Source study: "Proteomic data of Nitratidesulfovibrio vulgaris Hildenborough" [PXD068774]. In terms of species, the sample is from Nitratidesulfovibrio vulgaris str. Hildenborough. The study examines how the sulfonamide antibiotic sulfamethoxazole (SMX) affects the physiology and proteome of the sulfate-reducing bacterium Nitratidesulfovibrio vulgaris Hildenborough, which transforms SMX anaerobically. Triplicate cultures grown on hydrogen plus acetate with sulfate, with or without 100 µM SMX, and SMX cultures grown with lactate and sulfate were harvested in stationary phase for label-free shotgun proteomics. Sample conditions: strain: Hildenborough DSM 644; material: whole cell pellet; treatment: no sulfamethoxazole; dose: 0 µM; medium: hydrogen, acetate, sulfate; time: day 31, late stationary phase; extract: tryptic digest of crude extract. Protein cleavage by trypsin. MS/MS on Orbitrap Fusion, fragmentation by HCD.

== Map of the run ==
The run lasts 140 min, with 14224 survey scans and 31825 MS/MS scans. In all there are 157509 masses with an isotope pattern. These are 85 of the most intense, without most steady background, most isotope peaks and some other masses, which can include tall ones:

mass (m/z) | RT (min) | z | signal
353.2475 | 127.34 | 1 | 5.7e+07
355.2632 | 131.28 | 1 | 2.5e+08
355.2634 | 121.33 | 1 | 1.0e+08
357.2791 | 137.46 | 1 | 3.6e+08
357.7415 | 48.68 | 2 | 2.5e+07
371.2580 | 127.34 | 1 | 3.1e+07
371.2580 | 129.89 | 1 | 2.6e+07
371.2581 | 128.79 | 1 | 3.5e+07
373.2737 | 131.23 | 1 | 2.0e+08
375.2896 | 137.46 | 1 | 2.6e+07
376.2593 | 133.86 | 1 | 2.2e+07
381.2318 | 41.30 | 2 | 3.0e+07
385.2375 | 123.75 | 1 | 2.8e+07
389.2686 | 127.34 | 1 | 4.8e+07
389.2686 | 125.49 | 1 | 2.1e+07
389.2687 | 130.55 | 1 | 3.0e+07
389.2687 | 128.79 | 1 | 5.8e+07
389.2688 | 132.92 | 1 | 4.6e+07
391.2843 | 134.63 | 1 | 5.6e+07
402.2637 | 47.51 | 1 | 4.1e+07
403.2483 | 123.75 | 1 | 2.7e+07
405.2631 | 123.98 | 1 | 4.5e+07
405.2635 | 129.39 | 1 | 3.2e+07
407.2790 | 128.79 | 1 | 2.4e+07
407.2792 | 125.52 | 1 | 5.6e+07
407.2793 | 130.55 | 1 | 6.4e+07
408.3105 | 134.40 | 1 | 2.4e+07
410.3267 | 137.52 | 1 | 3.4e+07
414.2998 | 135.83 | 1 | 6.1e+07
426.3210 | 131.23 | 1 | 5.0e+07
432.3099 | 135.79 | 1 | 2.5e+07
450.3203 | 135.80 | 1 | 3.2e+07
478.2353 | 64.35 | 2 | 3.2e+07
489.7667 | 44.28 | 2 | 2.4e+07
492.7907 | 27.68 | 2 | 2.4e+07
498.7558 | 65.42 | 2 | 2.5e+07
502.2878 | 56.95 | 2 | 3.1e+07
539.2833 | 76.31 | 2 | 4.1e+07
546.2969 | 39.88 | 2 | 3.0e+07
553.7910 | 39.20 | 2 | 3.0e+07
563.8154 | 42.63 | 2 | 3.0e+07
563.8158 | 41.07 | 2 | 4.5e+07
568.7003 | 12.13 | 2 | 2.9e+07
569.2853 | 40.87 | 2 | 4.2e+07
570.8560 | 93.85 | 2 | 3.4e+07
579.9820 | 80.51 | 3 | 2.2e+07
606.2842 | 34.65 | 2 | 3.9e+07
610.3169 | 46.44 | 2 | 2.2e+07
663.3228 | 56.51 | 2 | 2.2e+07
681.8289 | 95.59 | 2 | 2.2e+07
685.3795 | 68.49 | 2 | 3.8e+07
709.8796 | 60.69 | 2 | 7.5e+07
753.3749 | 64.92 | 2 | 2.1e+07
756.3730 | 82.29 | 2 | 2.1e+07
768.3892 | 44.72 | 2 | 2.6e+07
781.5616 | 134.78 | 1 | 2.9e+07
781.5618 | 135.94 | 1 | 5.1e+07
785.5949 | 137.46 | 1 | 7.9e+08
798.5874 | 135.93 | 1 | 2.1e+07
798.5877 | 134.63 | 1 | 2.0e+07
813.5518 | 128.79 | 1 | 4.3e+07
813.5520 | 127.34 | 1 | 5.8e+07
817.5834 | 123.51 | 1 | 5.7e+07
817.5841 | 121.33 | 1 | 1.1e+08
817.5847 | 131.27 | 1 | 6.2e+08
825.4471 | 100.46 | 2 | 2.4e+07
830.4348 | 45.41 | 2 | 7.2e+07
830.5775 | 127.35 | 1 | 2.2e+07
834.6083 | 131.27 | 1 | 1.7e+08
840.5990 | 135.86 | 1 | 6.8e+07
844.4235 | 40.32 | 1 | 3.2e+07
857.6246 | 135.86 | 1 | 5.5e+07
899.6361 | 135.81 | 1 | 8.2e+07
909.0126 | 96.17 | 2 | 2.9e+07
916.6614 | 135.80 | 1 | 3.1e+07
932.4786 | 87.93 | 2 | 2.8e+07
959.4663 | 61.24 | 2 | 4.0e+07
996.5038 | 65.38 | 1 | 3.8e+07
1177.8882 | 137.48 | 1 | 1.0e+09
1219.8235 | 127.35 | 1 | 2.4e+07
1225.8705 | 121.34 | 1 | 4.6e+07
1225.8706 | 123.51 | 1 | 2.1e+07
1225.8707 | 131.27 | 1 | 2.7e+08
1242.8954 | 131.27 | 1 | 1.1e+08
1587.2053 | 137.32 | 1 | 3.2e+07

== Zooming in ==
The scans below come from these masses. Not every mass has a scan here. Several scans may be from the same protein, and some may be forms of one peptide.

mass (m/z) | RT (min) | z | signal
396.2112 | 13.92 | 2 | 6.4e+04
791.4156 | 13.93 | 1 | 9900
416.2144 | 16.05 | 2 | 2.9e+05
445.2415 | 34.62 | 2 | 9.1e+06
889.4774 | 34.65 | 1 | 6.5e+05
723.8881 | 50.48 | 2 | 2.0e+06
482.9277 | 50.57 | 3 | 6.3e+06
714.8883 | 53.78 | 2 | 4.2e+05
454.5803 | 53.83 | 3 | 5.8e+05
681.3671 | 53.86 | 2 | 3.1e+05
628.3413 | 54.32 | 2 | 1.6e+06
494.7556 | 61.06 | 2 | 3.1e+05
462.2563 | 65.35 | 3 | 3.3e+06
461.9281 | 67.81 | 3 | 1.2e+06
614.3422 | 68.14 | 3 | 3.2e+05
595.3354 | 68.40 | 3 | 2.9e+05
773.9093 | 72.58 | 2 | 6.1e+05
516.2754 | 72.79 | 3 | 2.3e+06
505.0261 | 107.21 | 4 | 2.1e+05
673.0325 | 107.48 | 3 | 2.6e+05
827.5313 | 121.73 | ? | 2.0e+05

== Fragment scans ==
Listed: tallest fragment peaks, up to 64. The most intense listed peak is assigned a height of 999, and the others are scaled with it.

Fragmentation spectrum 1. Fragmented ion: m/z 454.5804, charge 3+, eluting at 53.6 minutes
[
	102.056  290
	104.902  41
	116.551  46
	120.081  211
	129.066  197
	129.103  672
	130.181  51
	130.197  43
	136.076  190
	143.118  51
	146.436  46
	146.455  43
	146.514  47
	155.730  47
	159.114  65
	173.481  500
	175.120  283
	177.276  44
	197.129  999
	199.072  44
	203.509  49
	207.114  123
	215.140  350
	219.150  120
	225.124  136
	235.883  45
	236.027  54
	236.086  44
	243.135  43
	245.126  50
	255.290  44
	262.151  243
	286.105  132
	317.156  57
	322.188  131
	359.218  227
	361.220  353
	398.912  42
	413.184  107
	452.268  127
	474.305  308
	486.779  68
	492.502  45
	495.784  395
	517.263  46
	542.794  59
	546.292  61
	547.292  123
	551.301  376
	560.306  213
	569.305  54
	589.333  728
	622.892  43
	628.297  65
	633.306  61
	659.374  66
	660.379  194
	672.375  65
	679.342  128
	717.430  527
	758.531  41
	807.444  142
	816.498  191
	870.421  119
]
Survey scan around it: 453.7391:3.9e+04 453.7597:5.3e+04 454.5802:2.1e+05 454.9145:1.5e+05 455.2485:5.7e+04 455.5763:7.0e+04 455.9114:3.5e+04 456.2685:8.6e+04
Proposed peptides:
* EIESSVKDIVSR [99%]
From: Uncharacterized protein (DVU_0851, Q72DS8)
Labelled peaks: 102.06 (a1), 175.12 (y1), 215.14 (a2), 225.12 (b2-H2O), 243.14 (b2), 245.13 (y2-NH3), 262.15 (y2), 359.22 (y6 2+), 361.22 (y3), 452.27 (y8 2+), 474.31 (y4), 486.78 (y9-H2O 2+), 495.78 (y9 2+), 551.30 (y10-H2O 2+), 560.31 (y10 2+), 589.33 (y5), 717.43 (y6), 816.50 (y7), 870.42 (b8-H2O)

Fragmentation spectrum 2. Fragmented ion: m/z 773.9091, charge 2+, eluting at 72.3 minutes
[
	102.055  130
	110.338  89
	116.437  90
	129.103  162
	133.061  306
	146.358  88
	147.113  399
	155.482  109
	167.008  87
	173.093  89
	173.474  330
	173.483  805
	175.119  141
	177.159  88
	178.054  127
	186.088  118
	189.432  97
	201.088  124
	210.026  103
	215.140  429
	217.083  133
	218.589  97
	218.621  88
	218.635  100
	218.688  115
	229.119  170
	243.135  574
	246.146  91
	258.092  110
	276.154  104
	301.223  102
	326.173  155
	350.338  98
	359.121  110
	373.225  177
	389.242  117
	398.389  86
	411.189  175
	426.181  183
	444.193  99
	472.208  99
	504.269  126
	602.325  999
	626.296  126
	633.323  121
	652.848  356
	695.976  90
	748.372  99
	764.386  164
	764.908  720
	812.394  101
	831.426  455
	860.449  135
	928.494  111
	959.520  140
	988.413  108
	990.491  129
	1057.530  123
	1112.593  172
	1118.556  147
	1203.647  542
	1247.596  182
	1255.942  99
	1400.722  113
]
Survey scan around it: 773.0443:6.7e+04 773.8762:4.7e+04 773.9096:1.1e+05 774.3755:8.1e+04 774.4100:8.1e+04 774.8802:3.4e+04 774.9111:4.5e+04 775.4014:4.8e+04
Proposed peptides:
* ELTPFKGQAADLEK [99%]
From: Uncharacterized protein (DVU_0851, Q72DS8)
Labelled peaks: 102.06 (a1), 129.10 (y1-H2O), 147.11 (y1), 186.09 (internal GQ), 215.14 (a2), 229.12 (internal DL), 243.14 (b2), 276.15 (y2), 326.17 (b3-H2O), 373.23 (internal PFK), 389.24 (y3), 504.27 (y4), 602.33 (y11 2+), 652.85 (y12 2+), 764.91 (parent-H2O 2+), 831.43 (y8), 959.52 (y9), 1203.65 (y11), 1400.72 (b13)

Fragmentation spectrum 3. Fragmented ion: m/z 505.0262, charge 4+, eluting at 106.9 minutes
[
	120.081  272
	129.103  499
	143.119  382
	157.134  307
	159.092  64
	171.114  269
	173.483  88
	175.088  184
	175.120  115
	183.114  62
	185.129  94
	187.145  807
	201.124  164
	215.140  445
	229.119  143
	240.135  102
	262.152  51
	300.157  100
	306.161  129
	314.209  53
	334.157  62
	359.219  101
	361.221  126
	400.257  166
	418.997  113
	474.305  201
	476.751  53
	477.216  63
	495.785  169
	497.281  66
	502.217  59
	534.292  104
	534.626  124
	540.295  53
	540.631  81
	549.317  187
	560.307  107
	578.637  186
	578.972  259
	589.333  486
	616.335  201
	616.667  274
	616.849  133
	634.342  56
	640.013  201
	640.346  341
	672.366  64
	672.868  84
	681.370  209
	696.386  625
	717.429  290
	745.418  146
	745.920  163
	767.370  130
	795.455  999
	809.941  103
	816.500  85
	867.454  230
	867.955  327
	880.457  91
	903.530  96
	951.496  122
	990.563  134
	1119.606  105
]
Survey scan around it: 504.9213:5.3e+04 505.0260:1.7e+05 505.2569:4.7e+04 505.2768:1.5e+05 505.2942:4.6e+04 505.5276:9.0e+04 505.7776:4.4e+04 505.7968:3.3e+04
Against scan 1, the neutral mass is about 655.36 Da heavier. Recurring here: that scan's y3, y4, y5, y6, y6 2+, y7, y9 2+ and y10 2+.
Proposed peptides:
* VAIDEKEIESSVKDIVSR [99%]
From: Uncharacterized protein (DVU_0851, Q72DS8)
Labelled peaks: 143.12 (a2), 171.11 (b2), 175.12 (y1), 262.15 (y2), 300.16 (internal AID), 359.22 (y6 2+), 361.22 (y3), 474.31 (y4), 495.79 (y9 2+), 497.28 (y13 3+), 502.22 (internal DEKE), 540.30 (y14 3+), 540.63 (y14 3+ isotope), 560.31 (y10 2+), 578.64 (y15 3+), 578.97 (y15 3+ isotope), 589.33 (y5), 616.34 (y16 3+), 616.67 (y16 3+ isotope), 616.85 (y11 2+), 640.01 (y17 3+), 640.35 (y17 3+ isotope), 672.37 (y12-H2O 2+), 672.87 (y12-H2O 2+ isotope), 681.37 (y12 2+), 717.43 (y6), 745.42 (y13 2+), 745.92 (y13 2+ isotope), 809.94 (y14 2+), 816.50 (y7), 867.45 (y15 2+), 867.96 (y15 2+ isotope), 903.53 (y8), 990.56 (y9), 1119.61 (y10)

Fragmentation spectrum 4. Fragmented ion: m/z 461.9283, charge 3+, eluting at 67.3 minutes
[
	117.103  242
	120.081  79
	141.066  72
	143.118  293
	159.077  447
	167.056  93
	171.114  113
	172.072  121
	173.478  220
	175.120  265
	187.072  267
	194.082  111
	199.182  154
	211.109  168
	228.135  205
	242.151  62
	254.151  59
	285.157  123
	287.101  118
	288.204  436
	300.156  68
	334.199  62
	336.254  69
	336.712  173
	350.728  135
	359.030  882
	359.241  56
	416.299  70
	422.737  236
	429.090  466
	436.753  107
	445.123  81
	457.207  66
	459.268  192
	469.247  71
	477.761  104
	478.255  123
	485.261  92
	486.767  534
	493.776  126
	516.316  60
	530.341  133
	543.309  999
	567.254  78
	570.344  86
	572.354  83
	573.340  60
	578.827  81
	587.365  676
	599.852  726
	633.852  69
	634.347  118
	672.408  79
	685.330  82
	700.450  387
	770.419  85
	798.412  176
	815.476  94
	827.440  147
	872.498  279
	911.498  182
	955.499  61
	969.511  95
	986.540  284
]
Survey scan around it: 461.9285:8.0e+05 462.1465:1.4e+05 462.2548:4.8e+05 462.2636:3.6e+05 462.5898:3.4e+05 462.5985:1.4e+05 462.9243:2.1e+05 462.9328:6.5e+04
Proposed peptides:
* VQGLNGDIGNLRK [99%]
From: Uncharacterized protein (DVU_0851, Q72DS8)
Labelled peaks: 211.11 (b2-NH3), 228.14 (b2), 285.16 (b3), 287.10 (internal NGD), 350.73 (y6 2+), 416.30 (y3), 436.75 (y8 2+), 485.26 (y9-NH3 2+), 493.78 (y9 2+), 530.34 (y4), 578.83 (y11 2+), 587.37 (y5), 633.85 (y12-H2O 2+), 634.35 (y12-NH3 2+), 700.45 (y6), 815.48 (y7), 872.50 (y8), 969.51 (y9-NH3), 986.54 (y9)

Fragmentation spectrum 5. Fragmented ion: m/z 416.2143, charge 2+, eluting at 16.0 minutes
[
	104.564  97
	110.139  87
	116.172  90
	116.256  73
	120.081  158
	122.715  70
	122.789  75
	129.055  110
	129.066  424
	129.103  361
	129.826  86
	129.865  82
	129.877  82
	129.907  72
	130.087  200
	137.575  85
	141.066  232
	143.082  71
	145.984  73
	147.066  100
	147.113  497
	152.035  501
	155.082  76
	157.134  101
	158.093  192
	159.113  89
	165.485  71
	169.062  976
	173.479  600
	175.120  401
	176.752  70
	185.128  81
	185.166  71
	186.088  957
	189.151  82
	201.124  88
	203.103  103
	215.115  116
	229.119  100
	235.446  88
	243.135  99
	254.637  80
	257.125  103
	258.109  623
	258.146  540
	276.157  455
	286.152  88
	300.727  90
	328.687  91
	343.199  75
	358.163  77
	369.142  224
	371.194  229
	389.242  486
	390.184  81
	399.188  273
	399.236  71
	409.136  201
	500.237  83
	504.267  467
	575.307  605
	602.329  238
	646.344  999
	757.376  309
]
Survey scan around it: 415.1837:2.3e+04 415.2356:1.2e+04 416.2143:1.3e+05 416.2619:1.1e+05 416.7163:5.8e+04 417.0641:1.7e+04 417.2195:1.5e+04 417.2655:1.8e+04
Relative to scan 2, this peptide measures about 715.39 Da lighter. Shared peaks include scan 2's y1, y2, y3 and y4.
Proposed peptides:
* GQAADLEK [95%]
From: Uncharacterized protein (DVU_0851, Q72DS8)
Labelled peaks: 129.10 (y1-H2O), 130.09 (y1-NH3), 143.08 (internal AA), 147.11 (y1), 158.09 (a2), 169.06 (b2-NH3), 186.09 (b2), 201.12 (internal DL-CO), 229.12 (internal DL), 243.14 (internal LE), 257.13 (b3), 258.11 (internal AAD), 258.15 (y2-H2O), 276.16 (y2), 358.16 (internal DLE), 371.19 (internal AADL), 389.24 (y3), 504.27 (y4), 575.31 (y5), 646.34 (y6), 757.38 (y7-NH3)

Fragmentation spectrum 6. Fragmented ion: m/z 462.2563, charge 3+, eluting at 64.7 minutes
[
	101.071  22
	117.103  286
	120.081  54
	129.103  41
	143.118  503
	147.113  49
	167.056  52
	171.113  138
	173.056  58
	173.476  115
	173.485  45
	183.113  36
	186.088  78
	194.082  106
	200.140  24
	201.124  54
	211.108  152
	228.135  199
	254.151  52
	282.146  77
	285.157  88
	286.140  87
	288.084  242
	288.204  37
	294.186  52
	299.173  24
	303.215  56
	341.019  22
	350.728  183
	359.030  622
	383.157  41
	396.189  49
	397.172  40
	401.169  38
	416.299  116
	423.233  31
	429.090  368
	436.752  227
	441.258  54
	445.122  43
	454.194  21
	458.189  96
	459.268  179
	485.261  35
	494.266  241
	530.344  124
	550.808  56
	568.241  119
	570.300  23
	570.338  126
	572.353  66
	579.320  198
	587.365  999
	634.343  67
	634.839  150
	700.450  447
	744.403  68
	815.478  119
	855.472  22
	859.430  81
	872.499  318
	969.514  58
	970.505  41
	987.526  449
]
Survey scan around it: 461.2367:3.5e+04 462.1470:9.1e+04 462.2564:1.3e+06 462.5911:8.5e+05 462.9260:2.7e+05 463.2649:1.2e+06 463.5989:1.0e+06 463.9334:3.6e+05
Relative to scan 4, this peptide measures about 0.98 Da heavier. Recurring here: that scan's y3, y4, y5, y6, y6 2+, y7, y8 and y8 2+. Moved by the same mass, divided by the ion's charge: scan 4's y9 to 987.53, y9 2+ to 494.27, y11 2+ to 579.32.
Proposed peptides:
* VQGLN(deam)GDIGNLRK [99%]
From: Uncharacterized protein (DVU_0851, Q72DS8)
Labelled peaks: 101.07 (immonium Q), 129.10 (y1-H2O), 143.12 (internal GL-CO), 147.11 (y1), 171.11 (internal GL), 173.06 (internal N(deam)G), 186.09 (internal QG), 200.14 (a2), 211.11 (b2-NH3), 228.14 (b2), 285.16 (b3), 286.14 (internal GLN(deam)), 288.08 (internal N(deam)GD), 294.19 (y5 2+), 299.17 (internal QGL), 303.22 (y2), 350.73 (y6 2+), 401.17 (internal LN(deam)GD), 416.30 (y3), 436.75 (y8 2+), 441.26 (internal GNLR), 485.26 (y9-H2O 2+), 494.27 (y9 2+), 530.34 (y4), 550.81 (y10 2+), 570.34 (y5-NH3), 579.32 (y11 2+), 587.37 (y5), 634.34 (y12-H2O 2+), 634.84 (y12-NH3 2+), 700.45 (y6), 815.48 (y7), 855.47 (y8-NH3), 872.50 (y8), 969.51 (y9-H2O), 970.51 (y9-NH3), 987.53 (y9)

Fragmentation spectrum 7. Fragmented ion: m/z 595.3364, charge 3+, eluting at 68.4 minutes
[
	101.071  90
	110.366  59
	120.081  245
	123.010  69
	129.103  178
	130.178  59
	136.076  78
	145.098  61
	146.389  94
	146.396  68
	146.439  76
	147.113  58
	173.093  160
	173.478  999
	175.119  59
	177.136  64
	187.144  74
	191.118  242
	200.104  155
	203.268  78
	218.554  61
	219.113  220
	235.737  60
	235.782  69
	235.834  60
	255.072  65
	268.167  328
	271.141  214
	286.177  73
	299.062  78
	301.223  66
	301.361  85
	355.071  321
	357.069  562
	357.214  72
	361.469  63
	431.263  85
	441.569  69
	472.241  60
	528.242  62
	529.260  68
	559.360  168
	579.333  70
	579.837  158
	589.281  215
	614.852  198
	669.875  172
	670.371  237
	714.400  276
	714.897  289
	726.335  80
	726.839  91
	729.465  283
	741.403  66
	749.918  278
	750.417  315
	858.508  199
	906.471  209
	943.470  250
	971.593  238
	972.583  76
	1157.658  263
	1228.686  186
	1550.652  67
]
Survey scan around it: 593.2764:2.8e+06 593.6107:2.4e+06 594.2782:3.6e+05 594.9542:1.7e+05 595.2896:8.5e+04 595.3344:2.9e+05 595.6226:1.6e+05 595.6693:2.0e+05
Proposed peptides:
* ATIAAQAGEIEGLKGQVK [99%]
From: Uncharacterized protein (DVU_0851, Q72DS8)
Labelled peaks: 101.07 (immonium Q), 129.10 (y1-H2O), 145.10 (a2), 147.11 (y1), 173.09 (b2), 268.17 (b3-H2O), 271.14 (internal AAQ), 286.18 (b3), 357.21 (b4), 431.26 (y4), 559.36 (y5), 579.33 (y11 2+), 614.85 (y12 2+), 669.88 (y13-H2O 2+), 670.37 (y13-NH3 2+), 714.40 (y14 2+), 714.90 (y14 2+ isotope), 729.47 (y7), 741.40 (y15-NH3 2+), 749.92 (y15 2+), 750.42 (y15 2+ isotope), 858.51 (y8), 971.59 (y9), 1157.66 (y11), 1228.69 (y12)

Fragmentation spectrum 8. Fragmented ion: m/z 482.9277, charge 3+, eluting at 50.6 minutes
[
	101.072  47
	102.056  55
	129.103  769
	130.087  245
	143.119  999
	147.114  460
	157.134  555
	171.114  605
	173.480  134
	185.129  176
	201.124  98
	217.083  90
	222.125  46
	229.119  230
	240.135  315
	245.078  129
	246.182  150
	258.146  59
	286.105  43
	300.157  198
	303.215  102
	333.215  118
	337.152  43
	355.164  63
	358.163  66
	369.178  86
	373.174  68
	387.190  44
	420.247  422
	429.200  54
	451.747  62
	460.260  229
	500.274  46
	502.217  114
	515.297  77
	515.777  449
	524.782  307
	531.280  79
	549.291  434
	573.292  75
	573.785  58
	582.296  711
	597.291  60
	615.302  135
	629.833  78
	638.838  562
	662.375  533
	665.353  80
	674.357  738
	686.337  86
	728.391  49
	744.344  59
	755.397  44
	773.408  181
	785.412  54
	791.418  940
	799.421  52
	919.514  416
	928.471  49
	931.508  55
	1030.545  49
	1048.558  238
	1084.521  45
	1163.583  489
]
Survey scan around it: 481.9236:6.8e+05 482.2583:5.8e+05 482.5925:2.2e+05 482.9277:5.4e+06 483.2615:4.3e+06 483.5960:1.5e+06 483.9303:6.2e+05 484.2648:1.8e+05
Relative to scan 3, the neutral mass is about 570.31 Da lighter. Shared peaks include that scan's b2. Moved by the same mass: that scan's y6 to 147.11 (y1 here), y7 to 246.18 (y2 here), y8 to 333.22 (y3 here), y9 to 420.25 (y4 here), y10 to 549.29 (y5 here).
Proposed peptides:
* VAIDEKEIESSVK [99%]
From: Uncharacterized protein (DVU_0851, Q72DS8)
Labelled peaks: 102.06 (immonium E), 129.10 (y1-H2O), 130.09 (y1-NH3), 143.12 (a2), 147.11 (y1), 157.13 (internal AI-CO), 171.11 (b2), 185.13 (internal AI), 201.12 (internal ID-CO), 217.08 (internal ES), 229.12 (internal ID), 240.14 (internal EK-H2O), 245.08 (internal DE), 246.18 (y2), 258.15 (internal EK), 300.16 (internal AID), 333.22 (y3), 355.16 (internal DEK-H2O), 358.16 (internal IDE), 369.18 (internal EKE-H2O), 373.17 (internal DEK), 387.19 (internal EKE), 420.25 (y4), 429.20 (internal AIDE), 451.75 (y8-NH3 2+), 460.26 (y8 2+), 500.27 (internal EKEI), 502.22 (internal DEKE), 515.78 (y9-H2O 2+), 524.78 (y9 2+), 531.28 (y5-H2O), 549.29 (y5), 573.29 (y10-H2O 2+), 573.79 (y10-NH3 2+), 582.30 (y10 2+), 629.83 (y11-H2O 2+), 638.84 (y11 2+), 662.38 (y6), 665.35 (y12-H2O 2+), 674.36 (y12 2+), 773.41 (y7-H2O), 785.41 (b7), 791.42 (y7), 919.51 (y8), 1030.55 (y9-H2O), 1048.56 (y9), 1163.58 (y10)

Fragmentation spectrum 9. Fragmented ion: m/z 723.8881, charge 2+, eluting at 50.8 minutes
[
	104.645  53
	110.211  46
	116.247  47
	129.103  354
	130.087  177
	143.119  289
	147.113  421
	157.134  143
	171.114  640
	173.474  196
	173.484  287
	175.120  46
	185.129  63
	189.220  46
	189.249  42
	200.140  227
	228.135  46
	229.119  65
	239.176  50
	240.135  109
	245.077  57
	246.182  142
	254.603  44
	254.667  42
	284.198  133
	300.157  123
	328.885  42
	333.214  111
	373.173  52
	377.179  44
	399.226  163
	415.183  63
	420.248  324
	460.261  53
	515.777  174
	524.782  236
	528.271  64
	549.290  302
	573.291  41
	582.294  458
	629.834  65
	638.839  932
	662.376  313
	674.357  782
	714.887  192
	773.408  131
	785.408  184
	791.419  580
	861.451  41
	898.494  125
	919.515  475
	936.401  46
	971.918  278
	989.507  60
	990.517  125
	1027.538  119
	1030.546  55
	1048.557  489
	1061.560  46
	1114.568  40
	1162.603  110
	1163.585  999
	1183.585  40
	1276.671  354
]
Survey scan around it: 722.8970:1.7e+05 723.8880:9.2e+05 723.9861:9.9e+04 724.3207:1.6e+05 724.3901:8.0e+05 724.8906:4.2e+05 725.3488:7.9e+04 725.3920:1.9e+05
The same neutral mass as scan 8, at another charge and at about the same time. Recurring here: scan 8's y8, y8 2+, y9, y9 2+, y10, y10 2+, y11 2+ and y12 2+.
Proposed peptides:
* VAIDEKEIESSVK [99%]
From: Uncharacterized protein (DVU_0851, Q72DS8)
Labelled peaks: 129.10 (y1-H2O), 130.09 (y1-NH3), 143.12 (a2), 147.11 (y1), 157.13 (internal AI-CO), 171.11 (b2), 185.13 (internal AI), 229.12 (internal ID), 245.08 (internal DE), 246.18 (y2), 284.20 (b3), 300.16 (internal AID), 333.21 (y3), 373.17 (internal DEK), 399.23 (b4), 420.25 (y4), 460.26 (y8 2+), 515.78 (y9-H2O 2+), 524.78 (y9 2+), 528.27 (b5), 549.29 (y5), 573.29 (y10-H2O 2+), 582.29 (y10 2+), 629.83 (y11-H2O 2+), 638.84 (y11 2+), 662.38 (y6), 674.36 (y12 2+), 714.89 (parent-H2O 2+), 773.41 (y7-H2O), 785.41 (b7), 791.42 (y7), 898.49 (b8), 919.52 (y8), 1027.54 (b9), 1030.55 (y9-H2O), 1048.56 (y9), 1114.57 (b10), 1163.59 (y10), 1183.59 (b11-H2O), 1276.67 (y11)

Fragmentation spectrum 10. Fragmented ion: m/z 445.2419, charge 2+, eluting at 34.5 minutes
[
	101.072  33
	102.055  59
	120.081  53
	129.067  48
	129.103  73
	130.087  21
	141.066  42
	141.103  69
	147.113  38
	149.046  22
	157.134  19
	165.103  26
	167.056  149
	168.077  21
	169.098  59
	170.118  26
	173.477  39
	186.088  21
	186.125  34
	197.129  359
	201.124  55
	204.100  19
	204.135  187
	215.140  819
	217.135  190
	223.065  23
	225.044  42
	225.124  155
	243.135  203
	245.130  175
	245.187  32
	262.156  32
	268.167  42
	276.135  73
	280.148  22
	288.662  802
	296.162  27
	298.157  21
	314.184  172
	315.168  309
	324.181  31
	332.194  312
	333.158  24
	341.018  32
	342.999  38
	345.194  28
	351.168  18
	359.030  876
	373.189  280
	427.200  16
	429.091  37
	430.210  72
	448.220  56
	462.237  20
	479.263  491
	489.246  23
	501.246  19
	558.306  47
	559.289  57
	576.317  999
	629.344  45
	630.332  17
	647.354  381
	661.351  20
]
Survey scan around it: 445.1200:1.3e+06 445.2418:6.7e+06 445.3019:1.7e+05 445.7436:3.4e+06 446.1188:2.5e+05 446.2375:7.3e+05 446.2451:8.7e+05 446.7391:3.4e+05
Proposed peptides:
* ELAPFQGK [99%]
From: Uncharacterized protein (DVU_0851, Q72DS8)
Labelled peaks: 101.07 (immonium Q), 102.06 (a1), 120.08 (immonium F), 129.10 (y1-H2O), 130.09 (y1-NH3), 141.10 (internal AP-CO), 147.11 (y1), 169.10 (internal AP), 186.09 (internal QG), 186.13 (y2-H2O), 204.14 (y2), 215.14 (a2), 217.14 (internal PF-CO), 225.12 (b2-H2O), 243.14 (b2), 245.13 (internal PF), 276.14 (internal FQ), 280.15 (y5-NH3 2+), 288.66 (y5 2+), 296.16 (b3-H2O), 314.18 (y3-H2O), 315.17 (y3-NH3), 324.18 (y6 2+), 332.19 (y3), 333.16 (internal FQG), 373.19 (internal PFQ), 430.21 (internal PFQG), 462.24 (y4-NH3), 479.26 (y4), 559.29 (y5-NH3), 576.32 (y5), 630.33 (y6-NH3), 647.35 (y6)

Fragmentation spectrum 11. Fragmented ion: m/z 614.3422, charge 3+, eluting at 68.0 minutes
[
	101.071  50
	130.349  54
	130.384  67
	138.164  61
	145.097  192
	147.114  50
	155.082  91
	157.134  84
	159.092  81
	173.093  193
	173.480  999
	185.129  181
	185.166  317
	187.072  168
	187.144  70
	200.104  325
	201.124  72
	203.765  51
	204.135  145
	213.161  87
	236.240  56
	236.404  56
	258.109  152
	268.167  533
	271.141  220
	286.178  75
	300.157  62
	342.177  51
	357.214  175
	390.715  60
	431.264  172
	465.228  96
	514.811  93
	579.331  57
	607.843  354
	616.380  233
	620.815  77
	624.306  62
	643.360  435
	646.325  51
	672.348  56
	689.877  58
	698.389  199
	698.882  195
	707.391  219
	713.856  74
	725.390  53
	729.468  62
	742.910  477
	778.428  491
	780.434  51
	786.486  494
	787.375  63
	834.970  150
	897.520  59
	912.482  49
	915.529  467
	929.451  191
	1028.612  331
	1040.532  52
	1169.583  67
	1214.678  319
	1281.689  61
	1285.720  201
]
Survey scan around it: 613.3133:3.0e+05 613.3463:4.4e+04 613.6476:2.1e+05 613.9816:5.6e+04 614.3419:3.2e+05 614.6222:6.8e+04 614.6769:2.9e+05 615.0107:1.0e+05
Against scan 7, this peptide measures about 57.02 Da heavier. Recurring here: that scan's b2, b3, b4, y1 and y4. Moved by the same mass: scan 7's y5 to 616.38, y7 to 786.49, y8 to 915.53, y9 to 1028.61, y11 to 1214.68.
Proposed peptides:
* ATIAAQAGEIEGLK(cam)GQVK [70%]
* ATIAAQAGEIEGLKGQVK(cam) [5%]
* something unlisted [25%]
Same sequence; the site is what is uncertain.
From: Uncharacterized protein (DVU_0851, Q72DS8), if the peptide is right
Labelled peaks (top candidate): 101.07 (immonium Q), 145.10 (a2), 147.11 (y1), 155.08 (b2-H2O), 157.13 (internal IA-CO), 173.09 (b2), 185.13 (internal IA), 187.07 (internal GE), 200.10 (internal AQ), 258.11 (internal AGE), 268.17 (b3-H2O), 271.14 (internal AAQ), 286.18 (b3), 300.16 (internal GEI), 342.18 (internal AAQA), 357.21 (b4), 431.26 (y4), 514.81 (y9 2+), 579.33 (y10 2+), 607.84 (y11 2+), 616.38 (y5), 643.36 (y12 2+), 698.39 (y13-H2O 2+), 698.88 (y13-NH3 2+), 707.39 (y13 2+), 725.39 (b15-H2O 2+), 729.47 (y6), 742.91 (y14 2+), 778.43 (y15 2+), 786.49 (y7), 834.97 (y16 2+), 897.52 (y8-H2O), 915.53 (y8), 1028.61 (y9), 1214.68 (y11), 1285.72 (y12)

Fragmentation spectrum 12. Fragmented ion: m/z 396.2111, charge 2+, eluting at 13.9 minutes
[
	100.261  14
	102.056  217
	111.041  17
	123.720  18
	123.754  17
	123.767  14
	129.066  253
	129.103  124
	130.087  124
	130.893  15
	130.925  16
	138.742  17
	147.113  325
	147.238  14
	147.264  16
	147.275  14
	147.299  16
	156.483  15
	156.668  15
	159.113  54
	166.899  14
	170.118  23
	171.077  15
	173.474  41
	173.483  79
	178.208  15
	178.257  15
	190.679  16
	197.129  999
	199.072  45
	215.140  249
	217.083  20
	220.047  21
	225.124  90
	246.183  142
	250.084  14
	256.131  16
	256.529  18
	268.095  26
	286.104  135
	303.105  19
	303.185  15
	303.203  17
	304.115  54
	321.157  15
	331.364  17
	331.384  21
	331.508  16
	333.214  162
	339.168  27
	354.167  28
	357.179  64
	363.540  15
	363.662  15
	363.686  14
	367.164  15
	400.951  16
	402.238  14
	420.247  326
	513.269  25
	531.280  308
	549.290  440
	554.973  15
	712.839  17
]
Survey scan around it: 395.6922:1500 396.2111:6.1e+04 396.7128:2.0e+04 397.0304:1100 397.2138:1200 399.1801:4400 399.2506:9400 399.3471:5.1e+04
Against scan 8, the neutral mass is about 655.35 Da lighter. The peaks in common include scan 8's y1, y2, y3, y4 and y5.
Proposed peptides:
* EIESSVK [99%]
From: Uncharacterized protein (DVU_0851, Q72DS8)
Labelled peaks: 102.06 (a1), 129.10 (y1-H2O), 130.09 (y1-NH3), 147.11 (y1), 199.07 (internal ES-H2O), 215.14 (a2), 217.08 (internal ES), 225.12 (b2-H2O), 246.18 (y2), 286.10 (internal ESS-H2O), 304.12 (internal ESS), 333.21 (y3), 354.17 (b3-H2O), 402.24 (y4-H2O), 420.25 (y4), 531.28 (y5-H2O), 549.29 (y5)

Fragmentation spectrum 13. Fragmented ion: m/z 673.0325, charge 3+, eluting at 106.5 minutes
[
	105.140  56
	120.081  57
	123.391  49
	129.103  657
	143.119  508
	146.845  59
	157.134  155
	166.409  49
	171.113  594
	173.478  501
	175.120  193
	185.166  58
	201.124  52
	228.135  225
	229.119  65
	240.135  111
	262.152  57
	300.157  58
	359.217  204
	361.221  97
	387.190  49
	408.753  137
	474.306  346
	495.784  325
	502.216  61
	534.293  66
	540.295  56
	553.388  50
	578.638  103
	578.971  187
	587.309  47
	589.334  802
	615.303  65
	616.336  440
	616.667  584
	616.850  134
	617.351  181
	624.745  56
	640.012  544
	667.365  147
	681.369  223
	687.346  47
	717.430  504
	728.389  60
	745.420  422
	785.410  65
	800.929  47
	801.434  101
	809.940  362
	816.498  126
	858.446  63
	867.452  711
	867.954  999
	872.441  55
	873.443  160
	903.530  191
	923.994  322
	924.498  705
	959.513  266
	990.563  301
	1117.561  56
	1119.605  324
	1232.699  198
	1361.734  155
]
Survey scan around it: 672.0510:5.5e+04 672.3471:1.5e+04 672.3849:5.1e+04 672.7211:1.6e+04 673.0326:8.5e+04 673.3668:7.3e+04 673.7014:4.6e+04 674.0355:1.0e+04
The same neutral mass as scan 3, at another charge and at about the same time. The peaks in common include that scan's y11 2+, y12 2+, y13 2+, y14 2+, y15 2+, y15 3+, y16 3+ and y17 3+.
Proposed peptides:
* VAIDEKEIESSVKDIVSR [99%]
From: Uncharacterized protein (DVU_0851, Q72DS8)
Labelled peaks: 143.12 (a2), 171.11 (b2), 175.12 (y1), 201.12 (internal ID-CO), 229.12 (internal ID), 262.15 (y2), 300.16 (internal AID), 359.22 (y6 2+), 361.22 (y3), 387.19 (internal EKE), 408.75 (y7 2+), 474.31 (y4), 495.78 (y9 2+), 502.22 (internal DEKE), 578.64 (y15 3+), 578.97 (y15 3+ isotope), 589.33 (y5), 616.34 (y16 3+), 616.67 (y16 3+ isotope), 616.85 (y11 2+), 617.35 (y11 2+ isotope), 640.01 (y17 3+), 667.37 (parent-NH3 3+), 681.37 (y12 2+), 717.43 (y6), 745.42 (y13 2+), 785.41 (b7), 800.93 (y14-H2O 2+), 801.43 (y14-NH3 2+), 809.94 (y14 2+), 816.50 (y7), 858.45 (y15-H2O 2+), 867.45 (y15 2+), 867.95 (y15 2+ isotope), 903.53 (y8), 923.99 (y16 2+), 924.50 (y16 2+ isotope), 959.51 (y17 2+), 990.56 (y9), 1119.61 (y10), 1232.70 (y11), 1361.73 (y12)

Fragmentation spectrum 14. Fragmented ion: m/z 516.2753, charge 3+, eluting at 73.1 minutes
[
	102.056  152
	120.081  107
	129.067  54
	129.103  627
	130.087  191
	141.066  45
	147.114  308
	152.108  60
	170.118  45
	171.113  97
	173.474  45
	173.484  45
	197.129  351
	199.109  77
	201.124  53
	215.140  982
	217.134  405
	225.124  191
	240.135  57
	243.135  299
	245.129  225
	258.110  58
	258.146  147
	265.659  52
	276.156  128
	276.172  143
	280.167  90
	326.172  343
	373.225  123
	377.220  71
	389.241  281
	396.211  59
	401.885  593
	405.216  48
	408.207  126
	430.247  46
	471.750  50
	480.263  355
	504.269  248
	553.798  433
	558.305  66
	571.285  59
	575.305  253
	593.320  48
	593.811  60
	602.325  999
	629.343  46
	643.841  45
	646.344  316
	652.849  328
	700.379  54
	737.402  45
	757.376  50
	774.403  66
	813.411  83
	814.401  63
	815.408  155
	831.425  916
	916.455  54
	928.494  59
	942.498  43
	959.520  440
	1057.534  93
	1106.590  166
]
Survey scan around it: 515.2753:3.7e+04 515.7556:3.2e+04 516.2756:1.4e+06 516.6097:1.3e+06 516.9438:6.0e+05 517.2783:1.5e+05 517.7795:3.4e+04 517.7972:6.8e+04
Same neutral mass as scan 2, at another charge. Recurring here: scan 2's y1, y2, y3, y4, y8, y9, y11 2+ and y12 2+.
Proposed peptides:
* ELTPFKGQAADLEK [99%]
From: Uncharacterized protein (DVU_0851, Q72DS8)
Labelled peaks: 102.06 (a1), 120.08 (immonium F), 129.10 (y1-H2O), 130.09 (y1-NH3), 147.11 (y1), 171.11 (internal TP-CO), 199.11 (internal TP), 215.14 (a2), 217.13 (internal PF-CO), 225.12 (b2-H2O), 243.14 (b2), 245.13 (internal PF), 258.11 (internal AAD), 258.15 (y2-H2O), 276.16 (y2), 276.17 (internal FK), 326.17 (b3-H2O), 373.23 (internal PFK), 389.24 (y3), 401.89 (y11 3+), 430.25 (internal PFKG), 471.75 (y9-NH3 2+), 480.26 (y9 2+), 504.27 (y4), 553.80 (y10 2+), 558.31 (internal PFKGQ), 571.29 (b11-NH3 2+), 575.31 (y5), 593.32 (y11-H2O 2+), 593.81 (y11-NH3 2+), 602.33 (y11 2+), 629.34 (internal PFKGQA), 643.84 (y12-H2O 2+), 646.34 (y6), 652.85 (y12 2+), 700.38 (y13-H2O 2+), 757.38 (y7-NH3), 774.40 (y7), 813.41 (y8-H2O), 814.40 (y8-NH3), 831.43 (y8), 942.50 (y9-NH3), 959.52 (y9), 1106.59 (y10)

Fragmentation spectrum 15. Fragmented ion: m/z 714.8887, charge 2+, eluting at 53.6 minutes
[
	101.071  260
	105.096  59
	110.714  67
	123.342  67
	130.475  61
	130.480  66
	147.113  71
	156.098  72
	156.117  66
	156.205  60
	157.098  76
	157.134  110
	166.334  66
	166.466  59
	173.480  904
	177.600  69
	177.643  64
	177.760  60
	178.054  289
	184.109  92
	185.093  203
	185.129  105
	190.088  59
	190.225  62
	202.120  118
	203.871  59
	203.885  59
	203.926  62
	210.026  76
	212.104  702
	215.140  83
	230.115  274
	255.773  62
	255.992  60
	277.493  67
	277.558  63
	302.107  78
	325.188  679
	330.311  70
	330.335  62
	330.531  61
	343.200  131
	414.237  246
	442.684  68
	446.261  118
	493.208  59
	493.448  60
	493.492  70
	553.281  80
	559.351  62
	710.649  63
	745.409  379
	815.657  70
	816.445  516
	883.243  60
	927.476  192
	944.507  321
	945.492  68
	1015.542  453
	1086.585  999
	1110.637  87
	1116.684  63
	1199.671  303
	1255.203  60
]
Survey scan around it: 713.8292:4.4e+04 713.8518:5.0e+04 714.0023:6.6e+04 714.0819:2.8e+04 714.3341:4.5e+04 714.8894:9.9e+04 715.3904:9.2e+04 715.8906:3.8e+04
Proposed peptides:
* (cam)-ATIAAQAGEIEGLK [70%]
* something unlisted [30%]
From: Uncharacterized protein (DVU_0851, Q72DS8), if the peptide is right
Labelled peaks: 101.07 (a1), 147.11 (y1), 157.13 (internal IA-CO), 185.13 (internal IA), 202.12 (a2), 212.10 (b2-H2O), 215.14 (internal TI), 230.12 (b2), 325.19 (b3-H2O), 343.20 (b3), 414.24 (b4), 446.26 (y4), 559.35 (y5), 745.41 (y7), 816.45 (y8), 927.48 (y9-NH3), 944.51 (y9), 1015.54 (y10), 1086.59 (y11), 1199.67 (y12)

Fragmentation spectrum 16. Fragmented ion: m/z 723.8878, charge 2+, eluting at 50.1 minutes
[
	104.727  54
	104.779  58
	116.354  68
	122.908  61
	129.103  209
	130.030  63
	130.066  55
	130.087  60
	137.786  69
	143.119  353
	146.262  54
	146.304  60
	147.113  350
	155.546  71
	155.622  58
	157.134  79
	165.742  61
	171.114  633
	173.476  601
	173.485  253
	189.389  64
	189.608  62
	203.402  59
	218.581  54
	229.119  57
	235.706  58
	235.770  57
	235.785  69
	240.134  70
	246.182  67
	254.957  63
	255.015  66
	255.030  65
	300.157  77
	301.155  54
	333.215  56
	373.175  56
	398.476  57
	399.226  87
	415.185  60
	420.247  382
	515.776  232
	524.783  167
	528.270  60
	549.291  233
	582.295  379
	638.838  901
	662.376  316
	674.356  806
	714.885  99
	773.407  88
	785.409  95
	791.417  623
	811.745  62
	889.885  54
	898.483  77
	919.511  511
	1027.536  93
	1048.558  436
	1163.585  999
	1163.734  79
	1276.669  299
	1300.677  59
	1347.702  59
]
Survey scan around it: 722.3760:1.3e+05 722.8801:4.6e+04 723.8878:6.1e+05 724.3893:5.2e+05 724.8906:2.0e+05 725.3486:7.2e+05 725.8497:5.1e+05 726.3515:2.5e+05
The same neutral mass as scan 8, in a different charge state. Recurring here: scan 8's y7, y8, y9, y9 2+, y10, y10 2+, y11 2+ and y12 2+.
Proposed peptides:
* VAIDEKEIESSVK [99%]
From: Uncharacterized protein (DVU_0851, Q72DS8)
Labelled peaks: 129.10 (y1-H2O), 130.09 (y1-NH3), 143.12 (a2), 147.11 (y1), 171.11 (b2), 229.12 (internal ID), 246.18 (y2), 300.16 (internal AID), 333.22 (y3), 373.18 (internal DEK), 399.23 (b4), 420.25 (y4), 515.78 (y9-H2O 2+), 524.78 (y9 2+), 528.27 (b5), 549.29 (y5), 582.30 (y10 2+), 638.84 (y11 2+), 662.38 (y6), 674.36 (y12 2+), 714.89 (parent-H2O 2+), 773.41 (y7-H2O), 785.41 (b7), 791.42 (y7), 919.51 (y8), 1027.54 (b9), 1048.56 (y9), 1163.59 (y10), 1276.67 (y11), 1300.68 (b12), 1347.70 (y12)

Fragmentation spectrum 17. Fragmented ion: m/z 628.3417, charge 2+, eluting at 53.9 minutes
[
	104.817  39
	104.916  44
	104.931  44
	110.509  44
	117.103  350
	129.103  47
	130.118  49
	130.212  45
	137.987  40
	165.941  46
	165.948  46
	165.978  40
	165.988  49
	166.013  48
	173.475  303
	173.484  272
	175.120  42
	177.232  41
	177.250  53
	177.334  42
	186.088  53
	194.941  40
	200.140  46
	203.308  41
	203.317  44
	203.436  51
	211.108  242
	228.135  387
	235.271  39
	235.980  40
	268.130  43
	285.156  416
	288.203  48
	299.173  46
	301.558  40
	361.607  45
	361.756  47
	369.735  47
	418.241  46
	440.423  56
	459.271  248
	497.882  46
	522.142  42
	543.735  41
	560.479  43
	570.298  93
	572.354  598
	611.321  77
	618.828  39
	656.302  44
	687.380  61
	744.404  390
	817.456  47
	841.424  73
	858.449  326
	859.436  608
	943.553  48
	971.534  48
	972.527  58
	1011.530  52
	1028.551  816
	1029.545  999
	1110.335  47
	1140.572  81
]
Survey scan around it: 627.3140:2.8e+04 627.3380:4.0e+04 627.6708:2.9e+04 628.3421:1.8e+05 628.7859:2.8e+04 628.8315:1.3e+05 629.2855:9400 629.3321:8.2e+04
Against scan 4, this peptide measures about 128.09 Da lighter. The peaks in common include that scan's b2 and b3. Shifted by that mass: scan 4's y3 to 288.20 (y2 here), y5 to 459.27 (y4 here), y6 to 572.35 (y5 here), y7 to 687.38 (y6 here), y8 to 744.40 (y7 here).
Proposed peptides:
* VQGLNGDIGNLR [99%]
From: Uncharacterized protein (DVU_0851, Q72DS8)
Labelled peaks: 175.12 (y1), 186.09 (internal QG), 200.14 (a2), 211.11 (b2-NH3), 228.14 (b2), 268.13 (b3-NH3), 285.16 (b3), 288.20 (y2), 299.17 (internal QGL), 459.27 (y4), 570.30 (y11-NH3 2+), 572.35 (y5), 687.38 (y6), 744.40 (y7), 841.42 (y8-NH3), 858.45 (y8), 971.53 (y9), 1011.53 (y10-NH3), 1028.55 (y10)

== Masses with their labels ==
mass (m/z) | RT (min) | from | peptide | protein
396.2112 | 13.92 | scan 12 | EIESSVK | Uncharacterized protein (Q72DS8)
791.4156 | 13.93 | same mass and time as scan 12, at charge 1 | EIESSVK | Uncharacterized protein (Q72DS8)
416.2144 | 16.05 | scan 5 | GQAADLEK | Uncharacterized protein (Q72DS8)
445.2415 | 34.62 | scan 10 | ELAPFQGK | Uncharacterized protein (Q72DS8)
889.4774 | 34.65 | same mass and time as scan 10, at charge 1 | ELAPFQGK | Uncharacterized protein (Q72DS8)
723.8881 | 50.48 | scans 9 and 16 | VAIDEKEIESSVK | Uncharacterized protein (Q72DS8)
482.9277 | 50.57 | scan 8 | VAIDEKEIESSVK | Uncharacterized protein (Q72DS8)
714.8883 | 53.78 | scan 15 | (cam)-ATIAAQAGEIEGLK (uncertain) | Uncharacterized protein (Q72DS8), if the peptide is right
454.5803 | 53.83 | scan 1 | EIESSVKDIVSR | Uncharacterized protein (Q72DS8)
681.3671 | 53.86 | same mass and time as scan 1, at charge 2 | EIESSVKDIVSR | Uncharacterized protein (Q72DS8)
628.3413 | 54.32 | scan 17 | VQGLNGDIGNLR | Uncharacterized protein (Q72DS8)
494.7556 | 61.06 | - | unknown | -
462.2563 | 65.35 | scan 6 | VQGLN(deam)GDIGNLRK | Uncharacterized protein (Q72DS8)
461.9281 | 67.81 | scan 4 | VQGLNGDIGNLRK | Uncharacterized protein (Q72DS8)
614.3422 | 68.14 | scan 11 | ATIAAQAGEIEGLK(cam)GQVK (uncertain) | Uncharacterized protein (Q72DS8), if the peptide is right
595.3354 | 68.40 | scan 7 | ATIAAQAGEIEGLKGQVK | Uncharacterized protein (Q72DS8)
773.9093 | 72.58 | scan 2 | ELTPFKGQAADLEK | Uncharacterized protein (Q72DS8)
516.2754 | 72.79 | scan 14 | ELTPFKGQAADLEK | Uncharacterized protein (Q72DS8)
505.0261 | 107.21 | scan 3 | VAIDEKEIESSVKDIVSR | Uncharacterized protein (Q72DS8)
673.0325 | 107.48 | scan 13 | VAIDEKEIESSVKDIVSR | Uncharacterized protein (Q72DS8)
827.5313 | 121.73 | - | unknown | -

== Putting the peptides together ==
- Scans 1, 2, 3, 4, 5, 6, 7, 8, 9, 10, 12, 13, 14, 16 and 17: 10 peptides of Uncharacterized protein (DVU_0851, Q72DS8). These scans cover residues 112-143 and 152-190 of its 248 residues. Scans 11 and 15 may belong here too.